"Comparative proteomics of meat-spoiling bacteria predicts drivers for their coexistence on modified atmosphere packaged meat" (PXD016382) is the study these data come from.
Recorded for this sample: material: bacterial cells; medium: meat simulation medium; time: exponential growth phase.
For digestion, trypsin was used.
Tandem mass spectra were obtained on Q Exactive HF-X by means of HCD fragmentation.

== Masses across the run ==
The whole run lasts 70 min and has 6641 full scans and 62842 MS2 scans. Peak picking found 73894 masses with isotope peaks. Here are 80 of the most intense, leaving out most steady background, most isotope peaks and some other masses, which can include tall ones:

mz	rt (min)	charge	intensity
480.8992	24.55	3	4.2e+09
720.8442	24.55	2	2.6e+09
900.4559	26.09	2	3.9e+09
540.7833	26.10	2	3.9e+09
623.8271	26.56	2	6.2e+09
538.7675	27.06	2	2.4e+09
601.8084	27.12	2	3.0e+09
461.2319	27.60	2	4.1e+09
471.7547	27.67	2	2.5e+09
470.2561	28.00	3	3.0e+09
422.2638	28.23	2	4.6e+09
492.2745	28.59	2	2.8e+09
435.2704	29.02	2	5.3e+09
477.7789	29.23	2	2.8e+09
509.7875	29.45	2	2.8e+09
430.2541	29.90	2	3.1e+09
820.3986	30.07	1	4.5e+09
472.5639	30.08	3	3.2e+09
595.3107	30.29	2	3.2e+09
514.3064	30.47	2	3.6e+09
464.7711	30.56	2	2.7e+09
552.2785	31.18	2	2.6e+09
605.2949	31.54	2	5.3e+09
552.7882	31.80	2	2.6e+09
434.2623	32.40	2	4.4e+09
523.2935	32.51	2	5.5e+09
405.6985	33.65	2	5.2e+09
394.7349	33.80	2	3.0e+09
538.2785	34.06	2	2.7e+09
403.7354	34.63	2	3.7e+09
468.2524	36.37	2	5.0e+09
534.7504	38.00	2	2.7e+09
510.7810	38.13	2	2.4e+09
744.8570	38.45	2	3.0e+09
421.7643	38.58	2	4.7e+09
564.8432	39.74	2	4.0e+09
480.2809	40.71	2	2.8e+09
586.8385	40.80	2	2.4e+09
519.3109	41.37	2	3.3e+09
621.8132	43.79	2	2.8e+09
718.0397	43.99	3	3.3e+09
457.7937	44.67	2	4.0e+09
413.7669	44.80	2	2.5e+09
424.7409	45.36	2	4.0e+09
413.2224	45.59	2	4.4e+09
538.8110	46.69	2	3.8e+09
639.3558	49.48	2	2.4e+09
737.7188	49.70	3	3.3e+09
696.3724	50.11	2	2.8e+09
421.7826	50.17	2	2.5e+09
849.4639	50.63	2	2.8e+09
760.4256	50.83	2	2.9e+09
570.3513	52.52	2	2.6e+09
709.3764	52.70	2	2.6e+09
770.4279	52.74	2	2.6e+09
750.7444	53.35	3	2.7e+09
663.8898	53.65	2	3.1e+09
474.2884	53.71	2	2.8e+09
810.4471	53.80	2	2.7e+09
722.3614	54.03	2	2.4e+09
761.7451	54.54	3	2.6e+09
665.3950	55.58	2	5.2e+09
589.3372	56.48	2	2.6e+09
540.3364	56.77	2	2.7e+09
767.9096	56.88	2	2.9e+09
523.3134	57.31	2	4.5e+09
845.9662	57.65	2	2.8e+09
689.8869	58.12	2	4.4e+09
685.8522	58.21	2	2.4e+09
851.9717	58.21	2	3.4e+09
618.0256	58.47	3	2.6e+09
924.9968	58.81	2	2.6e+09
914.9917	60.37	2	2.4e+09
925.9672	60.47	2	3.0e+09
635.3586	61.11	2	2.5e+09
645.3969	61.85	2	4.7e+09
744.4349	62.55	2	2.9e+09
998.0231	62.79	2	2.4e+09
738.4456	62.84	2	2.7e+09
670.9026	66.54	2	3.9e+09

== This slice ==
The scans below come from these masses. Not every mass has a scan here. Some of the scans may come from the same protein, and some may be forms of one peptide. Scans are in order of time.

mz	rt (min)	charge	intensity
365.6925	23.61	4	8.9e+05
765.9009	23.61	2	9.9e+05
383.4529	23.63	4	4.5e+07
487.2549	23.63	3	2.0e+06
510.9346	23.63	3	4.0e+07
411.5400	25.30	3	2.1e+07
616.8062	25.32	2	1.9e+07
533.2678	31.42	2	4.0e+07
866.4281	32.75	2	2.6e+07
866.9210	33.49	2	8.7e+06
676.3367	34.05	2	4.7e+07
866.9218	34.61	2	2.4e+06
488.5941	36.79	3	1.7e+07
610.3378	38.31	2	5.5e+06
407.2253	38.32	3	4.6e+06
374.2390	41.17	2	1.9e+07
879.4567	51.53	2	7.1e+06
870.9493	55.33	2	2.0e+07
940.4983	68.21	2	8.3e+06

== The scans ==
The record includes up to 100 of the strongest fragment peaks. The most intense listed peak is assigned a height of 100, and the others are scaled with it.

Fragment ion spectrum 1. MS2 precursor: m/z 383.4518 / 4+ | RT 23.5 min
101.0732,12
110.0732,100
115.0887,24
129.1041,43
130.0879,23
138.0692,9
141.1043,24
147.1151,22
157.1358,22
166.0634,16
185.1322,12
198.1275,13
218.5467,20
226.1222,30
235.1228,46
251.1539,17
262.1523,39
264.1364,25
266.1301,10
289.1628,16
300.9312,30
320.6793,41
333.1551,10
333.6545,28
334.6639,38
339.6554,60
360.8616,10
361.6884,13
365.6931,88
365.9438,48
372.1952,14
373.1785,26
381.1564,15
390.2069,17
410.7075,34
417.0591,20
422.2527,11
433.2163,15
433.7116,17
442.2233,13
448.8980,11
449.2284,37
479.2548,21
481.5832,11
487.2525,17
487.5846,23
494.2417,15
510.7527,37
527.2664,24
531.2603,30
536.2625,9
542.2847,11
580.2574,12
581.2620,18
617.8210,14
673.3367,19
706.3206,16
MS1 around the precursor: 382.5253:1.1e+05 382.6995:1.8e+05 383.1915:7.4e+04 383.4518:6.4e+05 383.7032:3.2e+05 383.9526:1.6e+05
Plausible peptides:
  APQTIHQDIHQDK: 0.99
Explained peaks: 147.1151 [y1] | 390.2069 [y3] | 527.2664 [y4] | 264.1364 [y4²⁺] | 320.6793 [y5²⁺] | 442.2233 [y7²⁺] | 510.7527 [y8²⁺] | 617.8210 [y10²⁺] | 487.2525 [y12³⁺] | 365.6931 [y12⁴⁺] | 129.1041 [y1-H2O] | 130.0879 [y1-NH3] | 372.1952 [y3-H2O] | 373.1785 [y3-NH3] | 433.2163 [y7-H2O²⁺] | 433.7116 [y7-NH3²⁺] | 673.3367 [y11-NH3²⁺] | 141.1043 [a2] | 381.1564 [int(HQD)] | 494.2417 [int(IHQD)] | 101.0732 [immonium Q] | 110.0732 [immonium H] | 365.9438 [y12⁴⁺ M+1] | 487.5846 [y12³⁺ M+1]

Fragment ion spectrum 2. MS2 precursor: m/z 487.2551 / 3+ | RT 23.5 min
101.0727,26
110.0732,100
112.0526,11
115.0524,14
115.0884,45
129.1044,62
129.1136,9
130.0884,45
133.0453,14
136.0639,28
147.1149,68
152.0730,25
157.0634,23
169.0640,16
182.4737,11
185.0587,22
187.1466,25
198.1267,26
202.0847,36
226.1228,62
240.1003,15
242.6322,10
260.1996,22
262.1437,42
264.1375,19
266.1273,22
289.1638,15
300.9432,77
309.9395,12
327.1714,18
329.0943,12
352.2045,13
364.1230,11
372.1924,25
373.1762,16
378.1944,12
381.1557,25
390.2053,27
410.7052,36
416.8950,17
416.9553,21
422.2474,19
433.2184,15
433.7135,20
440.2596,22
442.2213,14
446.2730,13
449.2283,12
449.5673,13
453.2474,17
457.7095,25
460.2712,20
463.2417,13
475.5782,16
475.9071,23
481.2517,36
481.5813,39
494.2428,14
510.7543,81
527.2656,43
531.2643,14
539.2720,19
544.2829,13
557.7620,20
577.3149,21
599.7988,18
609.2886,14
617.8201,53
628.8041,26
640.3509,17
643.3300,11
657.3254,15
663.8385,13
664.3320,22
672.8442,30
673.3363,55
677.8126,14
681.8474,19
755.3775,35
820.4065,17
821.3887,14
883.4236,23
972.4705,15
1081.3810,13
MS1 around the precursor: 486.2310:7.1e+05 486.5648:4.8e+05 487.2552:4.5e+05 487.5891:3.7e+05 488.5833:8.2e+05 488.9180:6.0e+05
Against scan 1, the neutral mass is about 71.03 Da lighter. The two peak together, so the shorter may have broken off the longer in the ion source. Recurring here: scan 1's y1, y3, y4, y4²⁺, y7²⁺, y8²⁺ and y10²⁺.
Plausible peptides:
  PQTIHQDIHQDK: 0.99
Explained peaks: 147.1149 [y1] | 262.1437 [y2] | 390.2053 [y3] | 527.2656 [y4] | 264.1375 [y4²⁺] | 640.3509 [y5] | 755.3775 [y6] | 378.1944 [y6²⁺] | 442.2213 [y7²⁺] | 510.7543 [y8²⁺] | 617.8201 [y10²⁺] | 681.8474 [y11²⁺] | 226.1228 [b2] | 327.1714 [b3] | 440.2596 [b4] | 577.3149 [b5] | 289.1638 [b5²⁺] | 820.4065 [b7] | 410.7052 [b7²⁺] | 657.3254 [b11²⁺] | 129.1044 [y1-H2O] | 130.0884 [y1-NH3] | 372.1924 [y3-H2O] | 373.1762 [y3-NH3] | 433.2184 [y7-H2O²⁺] | 433.7135 [y7-NH3²⁺] | 672.8442 [y11-H2O²⁺] | 673.3363 [y11-NH3²⁺] | 422.2474 [b4-H2O] | 198.1267 [a2] | 481.2517 [precursor-H2O³⁺] | 481.5813 [precursor-NH3³⁺] | 266.1273 [int(HQ)] | 352.2045 [int(TIH)] | 381.1557 [int(HQD)] | 494.2428 [int(IHQD)] | 101.0727 [immonium Q] | 110.0732 [immonium H]

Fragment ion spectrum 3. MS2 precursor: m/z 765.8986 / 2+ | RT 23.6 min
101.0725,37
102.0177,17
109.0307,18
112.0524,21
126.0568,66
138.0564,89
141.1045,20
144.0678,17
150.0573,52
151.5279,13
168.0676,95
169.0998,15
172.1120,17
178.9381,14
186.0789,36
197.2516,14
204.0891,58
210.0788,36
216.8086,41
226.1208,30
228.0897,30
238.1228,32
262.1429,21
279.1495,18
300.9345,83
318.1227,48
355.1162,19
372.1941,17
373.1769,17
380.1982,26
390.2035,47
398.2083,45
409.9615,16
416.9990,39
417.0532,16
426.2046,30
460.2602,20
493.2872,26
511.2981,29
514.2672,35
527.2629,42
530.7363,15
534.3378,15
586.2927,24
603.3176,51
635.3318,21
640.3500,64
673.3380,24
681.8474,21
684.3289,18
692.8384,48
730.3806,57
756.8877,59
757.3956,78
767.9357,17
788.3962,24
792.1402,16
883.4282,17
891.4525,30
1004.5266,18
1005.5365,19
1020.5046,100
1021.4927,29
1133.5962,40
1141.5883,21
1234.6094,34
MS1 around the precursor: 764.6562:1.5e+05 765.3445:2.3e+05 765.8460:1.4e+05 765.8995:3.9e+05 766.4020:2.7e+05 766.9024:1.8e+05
Compared with scan 2, the neutral mass is about 71.04 Da heavier. The two peak together, so the shorter may have broken off the longer in the ion source. Recurring here: scan 2's y2, y3, y4, y5 and y11²⁺. Shifted by that mass, divided by the ion's charge: that scan's b3 to 398.2083 (b4 here), b4 to 511.2981 (b5 here), b7 to 891.4525 (b8 here), b11²⁺ to 692.8384 (b12²⁺ here).
Plausible peptides:
  APQTIHQDIHQDK: 0.99
Explained peaks: 262.1429 [y2] | 390.2035 [y3] | 527.2629 [y4] | 640.3500 [y5] | 883.4282 [y7] | 1020.5046 [y8] | 1133.5962 [y9] | 1234.6094 [y10] | 681.8474 [y11²⁺] | 730.3806 [y12²⁺] | 169.0998 [b2] | 398.2083 [b4] | 511.2981 [b5] | 891.4525 [b8] | 1004.5266 [b9] | 1141.5883 [b10] | 635.3318 [b11²⁺] | 692.8384 [b12²⁺] | 372.1941 [y3-H2O] | 373.1769 [y3-NH3] | 673.3380 [y11-NH3²⁺] | 279.1495 [b3-H2O] | 380.1982 [b4-H2O] | 493.2872 [b5-H2O] | 684.3289 [b12-NH3²⁺] | 141.1045 [a2] | 756.8877 [precursor-H2O²⁺] | 757.3956 [precursor-NH3²⁺] | 101.0725 [immonium Q] | 1005.5365 [b9 M+1]

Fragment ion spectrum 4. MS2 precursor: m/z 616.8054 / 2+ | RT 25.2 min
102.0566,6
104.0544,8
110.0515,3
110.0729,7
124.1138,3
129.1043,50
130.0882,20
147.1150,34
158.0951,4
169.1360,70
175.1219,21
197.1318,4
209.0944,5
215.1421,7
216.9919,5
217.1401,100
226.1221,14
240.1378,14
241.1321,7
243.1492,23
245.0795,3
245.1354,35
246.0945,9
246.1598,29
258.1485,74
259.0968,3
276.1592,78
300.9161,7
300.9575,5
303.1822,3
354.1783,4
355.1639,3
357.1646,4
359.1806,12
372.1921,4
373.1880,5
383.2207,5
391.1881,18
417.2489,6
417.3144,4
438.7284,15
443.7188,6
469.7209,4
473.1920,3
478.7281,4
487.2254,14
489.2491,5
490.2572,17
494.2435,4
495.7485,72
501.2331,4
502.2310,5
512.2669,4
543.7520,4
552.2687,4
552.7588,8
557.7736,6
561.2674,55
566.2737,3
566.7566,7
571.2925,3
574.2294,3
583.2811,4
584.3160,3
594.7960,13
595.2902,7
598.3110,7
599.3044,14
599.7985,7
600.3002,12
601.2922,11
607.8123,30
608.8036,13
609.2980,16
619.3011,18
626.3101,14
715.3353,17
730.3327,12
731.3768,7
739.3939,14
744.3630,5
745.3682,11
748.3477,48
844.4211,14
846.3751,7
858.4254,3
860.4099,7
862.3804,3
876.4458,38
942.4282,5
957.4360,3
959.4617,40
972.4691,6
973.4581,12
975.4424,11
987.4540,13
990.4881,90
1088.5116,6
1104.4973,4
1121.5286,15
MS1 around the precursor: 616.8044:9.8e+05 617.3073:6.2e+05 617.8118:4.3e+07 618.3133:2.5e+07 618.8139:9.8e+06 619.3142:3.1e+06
Plausible peptides:
  TRDELENEAR: 0.90
Explained peaks: 175.1219 [y1] | 246.1598 [y2] | 489.2491 [y4] | 731.3768 [y6] | 860.4099 [y7] | 975.4424 [y8] | 566.2737 [y9²⁺] | 373.1880 [b3] | 502.2310 [b4] | 744.3630 [b6] | 987.4540 [b8] | 158.0951 [y1-NH3] | 957.4360 [y8-H2O] | 557.7736 [y9-NH3²⁺] | 241.1321 [b2-NH3] | 959.4617 [a8] | 102.0566 [immonium E]

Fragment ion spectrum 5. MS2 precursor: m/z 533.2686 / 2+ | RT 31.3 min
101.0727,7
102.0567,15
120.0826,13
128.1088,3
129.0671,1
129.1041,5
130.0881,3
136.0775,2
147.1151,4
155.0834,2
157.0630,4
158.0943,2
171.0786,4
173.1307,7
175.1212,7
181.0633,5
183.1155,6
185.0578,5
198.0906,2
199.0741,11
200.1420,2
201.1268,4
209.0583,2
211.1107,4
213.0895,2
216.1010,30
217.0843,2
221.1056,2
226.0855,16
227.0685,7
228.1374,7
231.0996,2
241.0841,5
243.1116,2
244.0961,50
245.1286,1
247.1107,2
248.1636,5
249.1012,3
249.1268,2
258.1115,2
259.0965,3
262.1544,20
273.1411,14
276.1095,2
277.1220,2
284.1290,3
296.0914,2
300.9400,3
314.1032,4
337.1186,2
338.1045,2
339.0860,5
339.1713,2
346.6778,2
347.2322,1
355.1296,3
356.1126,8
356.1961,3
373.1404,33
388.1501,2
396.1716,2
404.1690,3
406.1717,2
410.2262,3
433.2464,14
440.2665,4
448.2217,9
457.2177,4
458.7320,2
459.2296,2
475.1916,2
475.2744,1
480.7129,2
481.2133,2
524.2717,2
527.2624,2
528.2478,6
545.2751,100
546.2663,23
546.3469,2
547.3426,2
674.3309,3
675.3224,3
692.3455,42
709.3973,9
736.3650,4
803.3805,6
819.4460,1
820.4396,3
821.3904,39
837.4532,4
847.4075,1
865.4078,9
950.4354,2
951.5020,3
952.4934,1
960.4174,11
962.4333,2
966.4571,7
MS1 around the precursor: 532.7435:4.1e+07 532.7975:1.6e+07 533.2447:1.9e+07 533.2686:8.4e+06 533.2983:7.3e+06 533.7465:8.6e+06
Plausible peptides:
  VTEEEMTVK: 0.80
  something unlisted: 0.20
Explained peaks: 147.1151 [y1] | 347.2322 [y3] | 736.3650 [y6] | 865.4078 [y7] | 966.4571 [y8] | 201.1268 [b2] | 129.1041 [y1-H2O] | 130.0881 [y1-NH3] | 183.1155 [b2-H2O] | 173.1307 [a2] | 102.0567 [immonium E]
Probable second peptide in the scan: NEEFPGESR (2+), giving 175.1212 [y1] | 244.0961 [b2] | 262.1544 [y2] | 373.1404 [b3] | 448.2217 [y4] | 545.2751 [y5] | 692.3455 [y6] | 821.3904 [y7] | 950.4354 [y8]

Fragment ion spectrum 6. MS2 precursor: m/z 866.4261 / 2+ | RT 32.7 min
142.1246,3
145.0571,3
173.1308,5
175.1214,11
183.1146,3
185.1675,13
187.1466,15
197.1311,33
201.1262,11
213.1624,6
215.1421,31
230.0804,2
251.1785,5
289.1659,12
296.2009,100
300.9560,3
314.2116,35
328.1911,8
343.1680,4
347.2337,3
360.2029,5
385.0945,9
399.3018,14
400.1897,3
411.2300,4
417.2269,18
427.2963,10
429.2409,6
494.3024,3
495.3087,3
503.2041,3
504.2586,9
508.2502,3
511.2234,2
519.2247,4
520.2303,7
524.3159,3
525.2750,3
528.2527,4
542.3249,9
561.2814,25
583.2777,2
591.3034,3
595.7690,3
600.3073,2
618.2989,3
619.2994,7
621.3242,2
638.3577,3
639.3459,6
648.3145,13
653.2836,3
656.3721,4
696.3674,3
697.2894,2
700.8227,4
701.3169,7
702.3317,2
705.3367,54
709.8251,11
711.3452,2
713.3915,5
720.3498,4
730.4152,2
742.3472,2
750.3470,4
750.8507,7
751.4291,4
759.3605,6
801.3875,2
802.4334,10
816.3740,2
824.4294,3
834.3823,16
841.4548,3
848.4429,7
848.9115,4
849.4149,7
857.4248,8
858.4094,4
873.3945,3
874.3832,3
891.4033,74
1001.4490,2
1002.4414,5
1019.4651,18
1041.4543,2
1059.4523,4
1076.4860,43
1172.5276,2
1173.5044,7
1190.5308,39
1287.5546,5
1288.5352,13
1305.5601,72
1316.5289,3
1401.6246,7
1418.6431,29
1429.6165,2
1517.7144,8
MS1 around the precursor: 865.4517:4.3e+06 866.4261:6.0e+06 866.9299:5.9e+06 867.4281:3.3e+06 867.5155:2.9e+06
Plausible peptides:
  ITVIDNGQGEGSGSGANR: 0.99
Explained peaks: 175.1214 [y1] | 289.1659 [y2] | 360.2029 [y3] | 417.2269 [y4] | 504.2586 [y5] | 561.2814 [y6] | 648.3145 [y7] | 705.3367 [y8] | 834.3823 [y9] | 891.4033 [y10] | 1019.4651 [y11] | 1076.4860 [y12] | 1190.5308 [y13] | 595.7690 [y13²⁺] | 1305.5601 [y14] | 653.2836 [y14²⁺] | 1418.6431 [y15] | 709.8251 [y15²⁺] | 1517.7144 [y16] | 759.3605 [y16²⁺] | 215.1421 [b2] | 314.2116 [b3] | 427.2963 [b4] | 542.3249 [b5] | 656.3721 [b6] | 713.3915 [b7] | 841.4548 [b8] | 816.3740 [y9-H2O] | 873.3945 [y10-H2O] | 874.3832 [y10-NH3] | 1001.4490 [y11-H2O] | 1002.4414 [y11-NH3] | 1059.4523 [y12-NH3] | 1172.5276 [y13-H2O] | 1173.5044 [y13-NH3] | 1287.5546 [y14-H2O] | 1288.5352 [y14-NH3] | 1401.6246 [y15-NH3] | 700.8227 [y15-H2O²⁺] | 701.3169 [y15-NH3²⁺] | 750.8507 [y16-NH3²⁺] | 197.1311 [b2-H2O] | 296.2009 [b3-H2O] | 524.3159 [b5-H2O] | 638.3577 [b6-H2O] | 639.3459 [b6-NH3] | 696.3674 [b7-NH3] | 824.4294 [b8-NH3] | 187.1466 [a2] | 399.3018 [a4] | 857.4248 [precursor-H2O²⁺] | 173.1308 [int(TV-CO)] | 183.1146 [int(TV-H2O)] | 185.1675 [int(VI-CO)] | 201.1262 [int(TV)] | 213.1624 [int(VI)] | 230.0804 [int(DN)] | 328.1911 [int(VID)] | 343.1680 [int(IDN)] | 400.1897 [int(IDNG)] | 429.2409 [int(TVID)]

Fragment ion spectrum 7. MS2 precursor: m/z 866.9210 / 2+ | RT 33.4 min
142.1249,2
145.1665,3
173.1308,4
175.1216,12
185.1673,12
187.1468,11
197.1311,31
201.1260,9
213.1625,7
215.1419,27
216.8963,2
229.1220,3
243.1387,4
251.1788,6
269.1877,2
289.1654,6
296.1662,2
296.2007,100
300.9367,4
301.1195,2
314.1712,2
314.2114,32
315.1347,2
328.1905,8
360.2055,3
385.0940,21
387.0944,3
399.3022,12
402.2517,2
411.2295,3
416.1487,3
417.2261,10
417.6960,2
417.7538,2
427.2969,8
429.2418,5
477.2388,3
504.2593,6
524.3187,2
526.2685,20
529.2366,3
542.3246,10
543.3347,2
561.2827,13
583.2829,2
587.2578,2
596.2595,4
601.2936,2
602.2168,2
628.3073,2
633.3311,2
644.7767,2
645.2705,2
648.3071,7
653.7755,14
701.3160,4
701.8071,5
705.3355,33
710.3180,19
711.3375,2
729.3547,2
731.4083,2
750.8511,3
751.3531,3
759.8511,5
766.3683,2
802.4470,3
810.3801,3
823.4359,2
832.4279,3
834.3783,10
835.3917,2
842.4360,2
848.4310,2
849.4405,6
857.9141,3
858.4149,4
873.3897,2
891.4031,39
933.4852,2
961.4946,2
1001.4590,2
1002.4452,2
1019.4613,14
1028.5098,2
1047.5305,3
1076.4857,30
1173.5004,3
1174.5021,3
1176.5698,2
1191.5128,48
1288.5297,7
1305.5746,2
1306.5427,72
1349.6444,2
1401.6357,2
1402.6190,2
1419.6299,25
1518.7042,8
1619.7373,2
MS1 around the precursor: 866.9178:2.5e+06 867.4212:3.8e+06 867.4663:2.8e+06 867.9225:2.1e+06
Compared with scan 6, this peptide measures about 0.99 Da heavier. The peaks in common include scan 6's y5, y6, y7, y8, y9, y10, y11 and y12. Moved by the same mass, divided by the ion's charge: scan 6's b8 to 842.4360, y13 to 1191.5128, y13²⁺ to 596.2595, y14 to 1306.5427, y14²⁺ to 653.7755.
Plausible peptides:
  ITVIDN[Deamidated]GQGEGSGSGANR: 0.99
Explained peaks: 175.1216 [y1] | 289.1654 [y2] | 360.2055 [y3] | 417.2261 [y4] | 504.2593 [y5] | 561.2827 [y6] | 648.3071 [y7] | 705.3355 [y8] | 834.3783 [y9] | 417.6960 [y9²⁺] | 891.4031 [y10] | 1019.4613 [y11] | 1076.4857 [y12] | 1191.5128 [y13] | 596.2595 [y13²⁺] | 1306.5427 [y14] | 653.7755 [y14²⁺] | 1419.6299 [y15] | 710.3180 [y15²⁺] | 1518.7042 [y16] | 759.8511 [y16²⁺] | 1619.7373 [y17] | 810.3801 [y17²⁺] | 215.1419 [b2] | 314.2114 [b3] | 427.2969 [b4] | 542.3246 [b5] | 842.4360 [b8] | 1028.5098 [b10] | 873.3897 [y10-H2O] | 1001.4590 [y11-H2O] | 1002.4452 [y11-NH3] | 1173.5004 [y13-H2O] | 587.2578 [y13-H2O²⁺] | 1288.5297 [y14-H2O] | 644.7767 [y14-H2O²⁺] | 701.3160 [y15-H2O²⁺] | 701.8071 [y15-NH3²⁺] | 750.8511 [y16-H2O²⁺] | 197.1311 [b2-H2O] | 296.2007 [b3-H2O] | 524.3187 [b5-H2O] | 187.1468 [a2] | 399.3022 [a4] | 857.9141 [precursor-H2O²⁺] | 858.4149 [precursor-NH3²⁺] | 173.1308 [int(TV-CO)] | 185.1673 [int(VI-CO)] | 201.1260 [int(TV)] | 213.1625 [int(VI)] | 229.1220 [int(ID)] | 301.1195 [int(N[Deamidated]GQ)] | 315.1347 [int(QGE)] | 328.1905 [int(VID)] | 416.1487 [int(DN[Deamidated]GQ)] | 429.2418 [int(TVID)] | 751.3531 [y16-H2O²⁺ M+1] | 1174.5021 [y13-H2O M+1]

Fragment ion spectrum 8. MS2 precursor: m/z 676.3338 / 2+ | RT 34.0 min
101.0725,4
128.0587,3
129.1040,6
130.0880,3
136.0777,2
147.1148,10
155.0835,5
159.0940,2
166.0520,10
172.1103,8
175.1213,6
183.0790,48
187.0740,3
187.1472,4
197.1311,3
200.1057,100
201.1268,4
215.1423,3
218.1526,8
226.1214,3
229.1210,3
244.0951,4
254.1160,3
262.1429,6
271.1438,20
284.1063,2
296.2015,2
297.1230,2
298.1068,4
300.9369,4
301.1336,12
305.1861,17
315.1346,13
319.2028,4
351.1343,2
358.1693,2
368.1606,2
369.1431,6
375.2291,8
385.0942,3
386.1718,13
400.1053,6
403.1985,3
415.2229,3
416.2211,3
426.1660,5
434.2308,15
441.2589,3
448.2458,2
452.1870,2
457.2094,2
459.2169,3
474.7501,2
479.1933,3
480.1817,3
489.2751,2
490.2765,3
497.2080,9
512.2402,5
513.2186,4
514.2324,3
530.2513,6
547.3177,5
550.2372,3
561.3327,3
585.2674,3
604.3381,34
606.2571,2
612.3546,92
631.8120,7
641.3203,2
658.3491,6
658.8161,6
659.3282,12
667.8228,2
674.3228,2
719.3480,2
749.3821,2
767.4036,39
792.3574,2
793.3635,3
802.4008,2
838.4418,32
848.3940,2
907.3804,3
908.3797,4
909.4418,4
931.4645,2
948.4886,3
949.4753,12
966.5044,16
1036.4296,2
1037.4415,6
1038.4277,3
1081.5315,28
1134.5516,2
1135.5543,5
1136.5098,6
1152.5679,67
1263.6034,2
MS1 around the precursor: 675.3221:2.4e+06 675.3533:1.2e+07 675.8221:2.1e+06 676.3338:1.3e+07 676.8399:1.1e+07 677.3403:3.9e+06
Plausible peptides:
  AQADQAYGLESAK: 0.90
Explained peaks: 147.1148 [y1] | 218.1526 [y2] | 305.1861 [y3] | 434.2308 [y4] | 547.3177 [y5] | 604.3381 [y6] | 767.4036 [y7] | 838.4418 [y8] | 966.5044 [y9] | 1081.5315 [y10] | 1152.5679 [y11] | 200.1057 [b2] | 271.1438 [b3] | 386.1718 [b4] | 514.2324 [b5] | 585.2674 [b6] | 129.1040 [y1-H2O] | 130.0880 [y1-NH3] | 201.1268 [y2-NH3] | 416.2211 [y4-H2O] | 948.4886 [y9-H2O] | 949.4753 [y9-NH3] | 474.7501 [y9-H2O²⁺] | 1134.5516 [y11-H2O] | 1263.6034 [y12-NH3] | 631.8120 [y12-H2O²⁺] | 183.0790 [b2-NH3] | 254.1160 [b3-NH3] | 368.1606 [b4-H2O] | 369.1431 [b4-NH3] | 497.2080 [b5-NH3] | 172.1103 [a2] | 667.8228 [precursor-NH3²⁺] | 187.0740 [int(AD)] | 244.0951 [int(DQ)] | 315.1346 [int(QAD)] | 101.0725 [immonium Q] | 136.0777 [immonium Y]

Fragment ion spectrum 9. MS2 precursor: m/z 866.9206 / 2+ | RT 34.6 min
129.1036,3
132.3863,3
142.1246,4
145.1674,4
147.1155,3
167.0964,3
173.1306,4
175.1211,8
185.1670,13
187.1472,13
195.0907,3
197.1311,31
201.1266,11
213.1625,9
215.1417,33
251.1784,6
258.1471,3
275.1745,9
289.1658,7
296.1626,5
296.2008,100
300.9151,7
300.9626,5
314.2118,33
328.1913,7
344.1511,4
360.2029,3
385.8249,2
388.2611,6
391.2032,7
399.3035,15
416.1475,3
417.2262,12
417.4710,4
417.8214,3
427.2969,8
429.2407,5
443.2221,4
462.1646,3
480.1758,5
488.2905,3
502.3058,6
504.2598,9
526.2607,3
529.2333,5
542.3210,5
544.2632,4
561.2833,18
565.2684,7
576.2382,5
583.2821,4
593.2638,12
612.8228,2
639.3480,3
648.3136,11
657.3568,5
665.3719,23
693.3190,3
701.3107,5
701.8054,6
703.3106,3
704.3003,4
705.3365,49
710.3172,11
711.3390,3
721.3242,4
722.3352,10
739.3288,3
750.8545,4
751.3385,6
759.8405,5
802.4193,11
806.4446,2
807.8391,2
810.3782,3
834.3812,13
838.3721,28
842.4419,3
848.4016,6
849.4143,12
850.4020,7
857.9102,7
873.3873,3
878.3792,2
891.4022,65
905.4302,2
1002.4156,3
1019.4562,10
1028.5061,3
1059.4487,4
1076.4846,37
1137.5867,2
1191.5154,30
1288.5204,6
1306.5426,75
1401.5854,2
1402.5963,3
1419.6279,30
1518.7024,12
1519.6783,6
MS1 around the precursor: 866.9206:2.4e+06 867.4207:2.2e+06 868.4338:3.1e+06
The same precursor as scan 7. The peaks in common include scan 7's y11, y12, y13, y14, y15, y15²⁺, y16 and y17²⁺.
Plausible peptides:
  ITVIDN[Deamidated]GQGEGSGSGANR: 0.99
Explained peaks: 175.1211 [y1] | 289.1658 [y2] | 360.2029 [y3] | 417.2262 [y4] | 504.2598 [y5] | 561.2833 [y6] | 648.3136 [y7] | 705.3365 [y8] | 834.3812 [y9] | 891.4022 [y10] | 1019.4562 [y11] | 1076.4846 [y12] | 1191.5154 [y13] | 1306.5426 [y14] | 1419.6279 [y15] | 710.3172 [y15²⁺] | 1518.7024 [y16] | 810.3782 [y17²⁺] | 215.1417 [b2] | 314.2118 [b3] | 427.2969 [b4] | 542.3210 [b5] | 657.3568 [b6] | 842.4419 [b8] | 1028.5061 [b10] | 873.3873 [y10-H2O] | 1288.5204 [y14-H2O] | 1402.5963 [y15-NH3] | 701.3107 [y15-H2O²⁺] | 701.8054 [y15-NH3²⁺] | 750.8545 [y16-H2O²⁺] | 751.3385 [y16-NH3²⁺] | 197.1311 [b2-H2O] | 296.2008 [b3-H2O] | 639.3480 [b6-H2O] | 187.1472 [a2] | 399.3035 [a4] | 857.9102 [precursor-H2O²⁺] | 173.1306 [int(TV-CO)] | 185.1670 [int(VI-CO)] | 201.1266 [int(TV)] | 213.1625 [int(VI)] | 328.1913 [int(VID)] | 344.1511 [int(IDN[Deamidated])] | 416.1475 [int(DN[Deamidated]GQ)] | 429.2407 [int(TVID)] | 443.2221 [int(VIDN[Deamidated])]

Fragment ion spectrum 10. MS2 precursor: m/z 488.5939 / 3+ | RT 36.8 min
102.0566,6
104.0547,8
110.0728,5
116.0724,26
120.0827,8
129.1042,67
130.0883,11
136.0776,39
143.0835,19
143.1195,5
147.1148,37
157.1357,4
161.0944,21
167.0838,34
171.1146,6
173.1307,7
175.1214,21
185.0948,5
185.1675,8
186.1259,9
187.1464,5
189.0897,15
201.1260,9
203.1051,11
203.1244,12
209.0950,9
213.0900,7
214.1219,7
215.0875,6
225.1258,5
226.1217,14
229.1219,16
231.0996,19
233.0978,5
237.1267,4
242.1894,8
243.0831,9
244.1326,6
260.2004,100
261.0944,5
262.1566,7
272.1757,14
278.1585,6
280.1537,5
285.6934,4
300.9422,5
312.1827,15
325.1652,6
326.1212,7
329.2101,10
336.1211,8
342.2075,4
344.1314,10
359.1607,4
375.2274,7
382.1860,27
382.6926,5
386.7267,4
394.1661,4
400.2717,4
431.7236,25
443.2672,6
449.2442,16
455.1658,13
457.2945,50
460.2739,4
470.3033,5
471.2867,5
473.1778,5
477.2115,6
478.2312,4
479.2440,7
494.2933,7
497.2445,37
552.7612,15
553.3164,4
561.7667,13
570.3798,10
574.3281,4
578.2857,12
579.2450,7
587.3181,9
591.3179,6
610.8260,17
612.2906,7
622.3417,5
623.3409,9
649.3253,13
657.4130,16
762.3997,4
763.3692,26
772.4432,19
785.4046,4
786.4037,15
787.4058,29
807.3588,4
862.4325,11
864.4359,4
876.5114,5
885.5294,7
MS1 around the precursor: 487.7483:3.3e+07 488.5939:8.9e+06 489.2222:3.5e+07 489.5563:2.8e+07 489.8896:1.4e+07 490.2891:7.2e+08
Plausible peptides:
  DKN[Deamidated]GYLDSLGKPR: 0.99
Explained peaks: 175.1214 [y1] | 272.1757 [y2] | 400.2717 [y3] | 457.2945 [y4] | 570.3798 [y5] | 285.6934 [y5²⁺] | 657.4130 [y6] | 329.2101 [y6²⁺] | 772.4432 [y7] | 386.7267 [y7²⁺] | 885.5294 [y8] | 443.2672 [y8²⁺] | 553.3164 [y10²⁺] | 610.8260 [y11²⁺] | 244.1326 [b2] | 359.1607 [b3] | 579.2450 [b5] | 807.3588 [b7] | 226.1217 [b2-H2O] | 336.1211 [int(N[Deamidated]GY)] | 136.0776 [immonium Y]

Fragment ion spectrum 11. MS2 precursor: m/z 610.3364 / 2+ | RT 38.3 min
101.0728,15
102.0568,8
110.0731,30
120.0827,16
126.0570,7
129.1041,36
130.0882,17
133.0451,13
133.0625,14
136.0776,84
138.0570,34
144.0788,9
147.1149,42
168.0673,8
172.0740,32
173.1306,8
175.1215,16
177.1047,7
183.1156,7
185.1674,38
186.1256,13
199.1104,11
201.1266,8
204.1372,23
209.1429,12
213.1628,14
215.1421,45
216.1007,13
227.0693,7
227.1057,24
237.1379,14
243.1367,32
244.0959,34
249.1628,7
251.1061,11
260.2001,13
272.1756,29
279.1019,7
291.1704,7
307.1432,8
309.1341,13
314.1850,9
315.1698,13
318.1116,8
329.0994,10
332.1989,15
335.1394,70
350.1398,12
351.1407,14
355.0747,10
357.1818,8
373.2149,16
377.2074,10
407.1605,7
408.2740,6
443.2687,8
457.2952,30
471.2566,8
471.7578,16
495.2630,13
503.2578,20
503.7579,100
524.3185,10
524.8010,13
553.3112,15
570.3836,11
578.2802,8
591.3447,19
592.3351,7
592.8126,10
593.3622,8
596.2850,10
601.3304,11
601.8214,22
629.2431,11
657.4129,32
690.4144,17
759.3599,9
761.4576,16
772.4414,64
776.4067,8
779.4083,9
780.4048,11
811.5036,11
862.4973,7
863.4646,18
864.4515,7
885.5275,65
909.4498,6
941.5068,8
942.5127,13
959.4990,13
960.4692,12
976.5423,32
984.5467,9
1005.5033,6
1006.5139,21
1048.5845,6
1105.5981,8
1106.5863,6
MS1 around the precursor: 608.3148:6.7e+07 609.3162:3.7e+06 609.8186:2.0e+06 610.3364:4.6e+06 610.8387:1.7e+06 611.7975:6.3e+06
Against scan 10, this peptide measures about 244.10 Da lighter. The peaks in common include that scan's y2, y4, y5, y6, y7, y8, y8²⁺ and y10²⁺. Moved by the same mass: that scan's b5 to 335.1394 (b3 here).
Plausible peptides:
  NGYLDSLGKPR: 0.99
Explained peaks: 175.1215 [y1] | 272.1756 [y2] | 457.2952 [y4] | 570.3836 [y5] | 657.4129 [y6] | 772.4414 [y7] | 885.5275 [y8] | 443.2687 [y8²⁺] | 1048.5845 [y9] | 524.8010 [y9²⁺] | 553.3112 [y10²⁺] | 172.0740 [b2] | 335.1394 [b3] | 318.1116 [b3-NH3] | 144.0788 [a2] | 307.1432 [a3] | 601.3304 [precursor-H2O²⁺] | 601.8214 [precursor-NH3²⁺] | 136.0776 [immonium Y]

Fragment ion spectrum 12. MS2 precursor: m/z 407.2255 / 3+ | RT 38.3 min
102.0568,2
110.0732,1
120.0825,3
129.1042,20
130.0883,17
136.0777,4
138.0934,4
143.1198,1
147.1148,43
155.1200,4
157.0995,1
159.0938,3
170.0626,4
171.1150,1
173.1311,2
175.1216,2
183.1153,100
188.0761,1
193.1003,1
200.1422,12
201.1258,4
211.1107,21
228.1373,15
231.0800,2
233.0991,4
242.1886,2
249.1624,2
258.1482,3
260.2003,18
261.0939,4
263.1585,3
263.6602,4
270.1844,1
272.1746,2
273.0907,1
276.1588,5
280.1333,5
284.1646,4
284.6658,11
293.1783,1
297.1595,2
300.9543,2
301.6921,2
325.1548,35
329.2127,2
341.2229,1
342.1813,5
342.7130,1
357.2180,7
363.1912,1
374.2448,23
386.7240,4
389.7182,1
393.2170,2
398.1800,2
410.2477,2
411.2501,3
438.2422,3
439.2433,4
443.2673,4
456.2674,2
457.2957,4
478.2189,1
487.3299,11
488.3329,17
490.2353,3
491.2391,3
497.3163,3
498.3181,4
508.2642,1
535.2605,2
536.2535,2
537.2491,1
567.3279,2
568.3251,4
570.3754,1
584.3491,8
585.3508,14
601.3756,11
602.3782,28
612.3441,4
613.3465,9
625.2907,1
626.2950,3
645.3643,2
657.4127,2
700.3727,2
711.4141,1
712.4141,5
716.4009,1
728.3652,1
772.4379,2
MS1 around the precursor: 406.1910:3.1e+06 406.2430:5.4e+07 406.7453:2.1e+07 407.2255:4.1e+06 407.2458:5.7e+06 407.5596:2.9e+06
Same neutral mass as scan 11, in a different charge state and at about the same time. Recurring here: that scan's y1, y2, y4, y5, y6, y7 and y8²⁺.
Plausible peptides:
  NGYLDSLGKPR: 0.90
Explained peaks: 175.1216 [y1] | 272.1746 [y2] | 457.2957 [y4] | 570.3754 [y5] | 657.4127 [y6] | 329.2127 [y6²⁺] | 772.4379 [y7] | 386.7240 [y7²⁺] | 443.2673 [y8²⁺] | 136.0777 [immonium Y]

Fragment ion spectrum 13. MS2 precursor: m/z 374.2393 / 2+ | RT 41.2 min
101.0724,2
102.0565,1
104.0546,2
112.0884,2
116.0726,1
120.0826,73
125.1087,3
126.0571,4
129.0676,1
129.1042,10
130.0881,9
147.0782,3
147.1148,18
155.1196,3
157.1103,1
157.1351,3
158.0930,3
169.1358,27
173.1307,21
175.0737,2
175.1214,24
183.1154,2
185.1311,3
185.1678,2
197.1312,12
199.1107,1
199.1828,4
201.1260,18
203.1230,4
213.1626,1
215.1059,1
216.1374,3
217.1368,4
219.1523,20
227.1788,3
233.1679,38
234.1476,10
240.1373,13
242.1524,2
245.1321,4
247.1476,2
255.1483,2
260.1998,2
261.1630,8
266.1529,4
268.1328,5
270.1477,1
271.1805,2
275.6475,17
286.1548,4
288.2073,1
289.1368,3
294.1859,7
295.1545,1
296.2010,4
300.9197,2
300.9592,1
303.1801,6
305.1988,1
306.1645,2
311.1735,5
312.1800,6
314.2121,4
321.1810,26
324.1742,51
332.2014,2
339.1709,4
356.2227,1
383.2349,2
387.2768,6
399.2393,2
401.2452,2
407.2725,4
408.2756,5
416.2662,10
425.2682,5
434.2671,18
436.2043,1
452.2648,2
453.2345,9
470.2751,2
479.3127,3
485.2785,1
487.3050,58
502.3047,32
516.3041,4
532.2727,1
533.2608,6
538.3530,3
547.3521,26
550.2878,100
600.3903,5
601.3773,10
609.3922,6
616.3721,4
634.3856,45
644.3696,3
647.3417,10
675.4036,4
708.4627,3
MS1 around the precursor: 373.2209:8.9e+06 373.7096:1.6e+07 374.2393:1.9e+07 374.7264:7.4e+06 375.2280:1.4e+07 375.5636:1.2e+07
Plausible peptides:
  LSLLSSK: 0.99
Explained peaks: 147.1148 [y1] | 234.1476 [y2] | 321.1810 [y3] | 434.2671 [y4] | 547.3521 [y5] | 634.3856 [y6] | 201.1260 [b2] | 314.2121 [b3] | 129.1042 [y1-H2O] | 130.0881 [y1-NH3] | 216.1374 [y2-H2O] | 616.3721 [y6-H2O] | 183.1154 [b2-H2O] | 296.2010 [b3-H2O] | 173.1307 [a2] | 401.2452 [int(SLLS)]
Probable second peptide in the scan: FIALGAR (2+), giving 175.1214 [y1] | 261.1630 [b2] | 303.1801 [y3] | 332.2014 [b3] | 416.2662 [y4] | 487.3050 [y5] | 600.3903 [y6]

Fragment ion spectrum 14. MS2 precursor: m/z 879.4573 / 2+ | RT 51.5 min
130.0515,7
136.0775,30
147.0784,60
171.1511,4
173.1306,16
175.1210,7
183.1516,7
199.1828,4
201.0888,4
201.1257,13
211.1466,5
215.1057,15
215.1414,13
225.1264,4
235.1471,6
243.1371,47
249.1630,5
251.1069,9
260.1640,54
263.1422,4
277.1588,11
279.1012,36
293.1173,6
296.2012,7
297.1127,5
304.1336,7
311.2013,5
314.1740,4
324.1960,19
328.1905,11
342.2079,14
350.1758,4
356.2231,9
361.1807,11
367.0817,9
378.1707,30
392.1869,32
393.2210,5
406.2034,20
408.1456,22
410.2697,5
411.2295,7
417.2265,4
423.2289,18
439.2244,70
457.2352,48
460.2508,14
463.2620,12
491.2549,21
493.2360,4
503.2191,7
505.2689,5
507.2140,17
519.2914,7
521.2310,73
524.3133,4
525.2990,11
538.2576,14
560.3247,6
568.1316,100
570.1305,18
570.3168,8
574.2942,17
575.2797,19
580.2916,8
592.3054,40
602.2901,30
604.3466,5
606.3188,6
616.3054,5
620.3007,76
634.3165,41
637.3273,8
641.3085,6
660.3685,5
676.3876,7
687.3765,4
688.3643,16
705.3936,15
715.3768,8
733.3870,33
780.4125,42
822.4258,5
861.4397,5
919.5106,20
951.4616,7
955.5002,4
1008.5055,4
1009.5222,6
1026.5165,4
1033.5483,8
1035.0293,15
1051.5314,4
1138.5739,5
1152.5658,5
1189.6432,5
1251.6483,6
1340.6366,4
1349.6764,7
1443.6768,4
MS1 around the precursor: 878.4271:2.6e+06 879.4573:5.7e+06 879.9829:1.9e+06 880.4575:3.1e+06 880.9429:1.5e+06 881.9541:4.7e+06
Plausible peptides: unassigned

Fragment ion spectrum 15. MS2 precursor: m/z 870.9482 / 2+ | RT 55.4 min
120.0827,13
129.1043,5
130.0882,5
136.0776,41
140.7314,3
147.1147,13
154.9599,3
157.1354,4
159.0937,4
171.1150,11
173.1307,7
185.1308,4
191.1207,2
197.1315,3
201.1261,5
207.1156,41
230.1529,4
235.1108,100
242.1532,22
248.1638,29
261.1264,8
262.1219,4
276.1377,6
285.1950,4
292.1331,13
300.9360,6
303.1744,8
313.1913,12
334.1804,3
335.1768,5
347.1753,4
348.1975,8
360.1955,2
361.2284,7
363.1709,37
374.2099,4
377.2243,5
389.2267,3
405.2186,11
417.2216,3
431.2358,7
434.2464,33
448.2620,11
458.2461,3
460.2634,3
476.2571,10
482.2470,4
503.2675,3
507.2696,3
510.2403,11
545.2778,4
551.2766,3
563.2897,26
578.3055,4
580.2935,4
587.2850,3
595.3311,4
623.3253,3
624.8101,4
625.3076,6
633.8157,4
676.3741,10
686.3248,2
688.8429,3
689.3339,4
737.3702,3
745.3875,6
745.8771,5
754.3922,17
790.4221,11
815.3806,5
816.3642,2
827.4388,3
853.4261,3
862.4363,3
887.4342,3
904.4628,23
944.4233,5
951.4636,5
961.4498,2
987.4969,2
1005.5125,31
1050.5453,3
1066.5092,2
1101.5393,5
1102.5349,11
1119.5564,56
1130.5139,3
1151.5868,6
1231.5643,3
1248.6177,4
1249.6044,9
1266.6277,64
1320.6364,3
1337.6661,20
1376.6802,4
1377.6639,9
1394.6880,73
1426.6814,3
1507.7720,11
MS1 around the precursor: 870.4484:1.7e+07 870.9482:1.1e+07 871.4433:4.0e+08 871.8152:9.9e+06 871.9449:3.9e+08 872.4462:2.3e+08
Plausible peptides:
  SILGSMTVEEIYQNR as its M+1 isotope: 0.30
  something unlisted: 0.70
Explained peaks: 417.2216 [y3] | 580.2935 [y4] | 951.4636 [y7] | 1050.5453 [y8] | 1151.5868 [y9] | 1426.6814 [y12] | 201.1261 [b2] | 173.1307 [a2] | 136.0776 [immonium Y]

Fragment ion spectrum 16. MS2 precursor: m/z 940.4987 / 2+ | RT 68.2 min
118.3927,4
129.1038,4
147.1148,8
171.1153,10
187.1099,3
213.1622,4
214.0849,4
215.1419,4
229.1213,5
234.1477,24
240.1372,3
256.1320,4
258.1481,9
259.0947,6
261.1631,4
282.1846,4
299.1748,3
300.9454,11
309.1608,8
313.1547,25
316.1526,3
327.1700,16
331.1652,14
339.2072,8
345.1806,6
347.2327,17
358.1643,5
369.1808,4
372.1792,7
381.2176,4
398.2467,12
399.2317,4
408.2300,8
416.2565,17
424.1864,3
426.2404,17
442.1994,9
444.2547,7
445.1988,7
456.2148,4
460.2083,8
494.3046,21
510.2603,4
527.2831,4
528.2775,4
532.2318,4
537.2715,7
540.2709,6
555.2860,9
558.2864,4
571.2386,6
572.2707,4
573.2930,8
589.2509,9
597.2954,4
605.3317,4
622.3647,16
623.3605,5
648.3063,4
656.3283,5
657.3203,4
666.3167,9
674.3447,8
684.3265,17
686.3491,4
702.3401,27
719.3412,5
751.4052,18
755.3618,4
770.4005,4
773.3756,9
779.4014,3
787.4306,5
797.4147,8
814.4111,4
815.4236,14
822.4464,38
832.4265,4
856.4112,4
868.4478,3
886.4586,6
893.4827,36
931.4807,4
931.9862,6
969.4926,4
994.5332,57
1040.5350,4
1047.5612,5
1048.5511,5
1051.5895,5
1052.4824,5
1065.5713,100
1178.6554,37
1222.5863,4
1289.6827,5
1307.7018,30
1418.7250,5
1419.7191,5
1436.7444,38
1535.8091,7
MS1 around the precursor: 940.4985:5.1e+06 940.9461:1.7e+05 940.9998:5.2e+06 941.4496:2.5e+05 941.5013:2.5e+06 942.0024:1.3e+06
Plausible peptides:
  IGSSVEEIATAAEQFLSK: 0.99
Explained peaks: 147.1148 [y1] | 234.1477 [y2] | 347.2327 [y3] | 494.3046 [y4] | 622.3647 [y5] | 751.4052 [y6] | 822.4464 [y7] | 893.4827 [y8] | 994.5332 [y9] | 1065.5713 [y10] | 1178.6554 [y11] | 1307.7018 [y12] | 1436.7444 [y13] | 1535.8091 [y14] | 171.1153 [b2] | 258.1481 [b3] | 345.1806 [b4] | 444.2547 [b5] | 573.2930 [b6] | 702.3401 [b7] | 815.4236 [b8] | 886.4586 [b9] | 129.1038 [y1-H2O] | 605.3317 [y5-NH3] | 1047.5612 [y10-H2O] | 1048.5511 [y10-NH3] | 1289.6827 [y12-H2O] | 1418.7250 [y13-H2O] | 1419.7191 [y13-NH3] | 240.1372 [b3-H2O] | 327.1700 [b4-H2O] | 426.2404 [b5-H2O] | 555.2860 [b6-H2O] | 684.3265 [b7-H2O] | 797.4147 [b8-H2O] | 868.4478 [b9-H2O] | 969.4926 [b10-H2O] | 1040.5350 [b11-H2O] | 416.2565 [a5] | 674.3447 [a7] | 787.4306 [a8] | 931.9862 [precursor-NH3²⁺] | 187.1099 [int(SV)] | 229.1213 [int(VE)] | 259.0947 [int(EE)] | 261.1631 [int(FL)] | 316.1526 [int(SVE)] | 331.1652 [int(GSSV)] | 358.1643 [int(VEE)] | 372.1792 [int(EEI)] | 445.1988 [int(SVEE)]

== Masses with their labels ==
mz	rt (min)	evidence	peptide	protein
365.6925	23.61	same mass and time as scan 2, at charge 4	PQTIHQDIHQDK	Flotillin family protein (A0AAW9JY12)
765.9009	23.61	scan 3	APQTIHQDIHQDK	Flotillin family protein (A0AAW9JY12)
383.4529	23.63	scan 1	APQTIHQDIHQDK	Flotillin family protein (A0AAW9JY12)
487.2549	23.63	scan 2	PQTIHQDIHQDK	Flotillin family protein (A0AAW9JY12)
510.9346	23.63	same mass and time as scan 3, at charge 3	APQTIHQDIHQDK	Flotillin family protein (A0AAW9JY12)
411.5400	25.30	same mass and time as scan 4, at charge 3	TRDELENEAR	Flotillin family protein (A0AAW9JY12)
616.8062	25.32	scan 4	TRDELENEAR	Flotillin family protein (A0AAW9JY12)
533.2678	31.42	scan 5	VTEEEMTVK (uncertain)	Flotillin family protein (A0AAW9JY12), if the peptide is right
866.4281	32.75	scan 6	ITVIDNGQGEGSGSGANR	Flotillin family protein (A0AAW9JY12)
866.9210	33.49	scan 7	ITVIDN[Deamidated]GQGEGSGSGANR	Flotillin family protein (A0AAW9JY12)
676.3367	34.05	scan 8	AQADQAYGLESAK	Flotillin family protein (A0AAW9JY12)
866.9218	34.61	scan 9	ITVIDN[Deamidated]GQGEGSGSGANR	Flotillin family protein (A0AAW9JY12)
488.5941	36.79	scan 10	DKN[Deamidated]GYLDSLGKPR	Flotillin family protein (A0AAW9JY12)
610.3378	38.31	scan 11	NGYLDSLGKPR	Flotillin family protein (A0AAW9JY12)
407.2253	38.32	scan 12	NGYLDSLGKPR	Flotillin family protein (A0AAW9JY12)
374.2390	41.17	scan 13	LSLLSSK	Flotillin family protein (A0AAW9JY12)
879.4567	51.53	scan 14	not assigned	-
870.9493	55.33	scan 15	SILGSMTVEEIYQNR as its M+1 isotope (only a guess)	Flotillin family protein (A0AAW9JY12), if the peptide is right
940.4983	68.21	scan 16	IGSSVEEIATAAEQFLSK	Flotillin family protein (A0AAW9JY12)

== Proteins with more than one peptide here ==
- Scans 1, 2, 3, 4, 6, 7, 8, 9, 10, 11, 12, 13 and 16: 9 peptides of Flotillin family protein (RAK27_01055, A0AAW9JY12). These scans cover residues 74-80, 106-133, 188-200, 264-276, 421-438 and 473-485 of its 485 residues. Scans 5 and 15 may belong here too.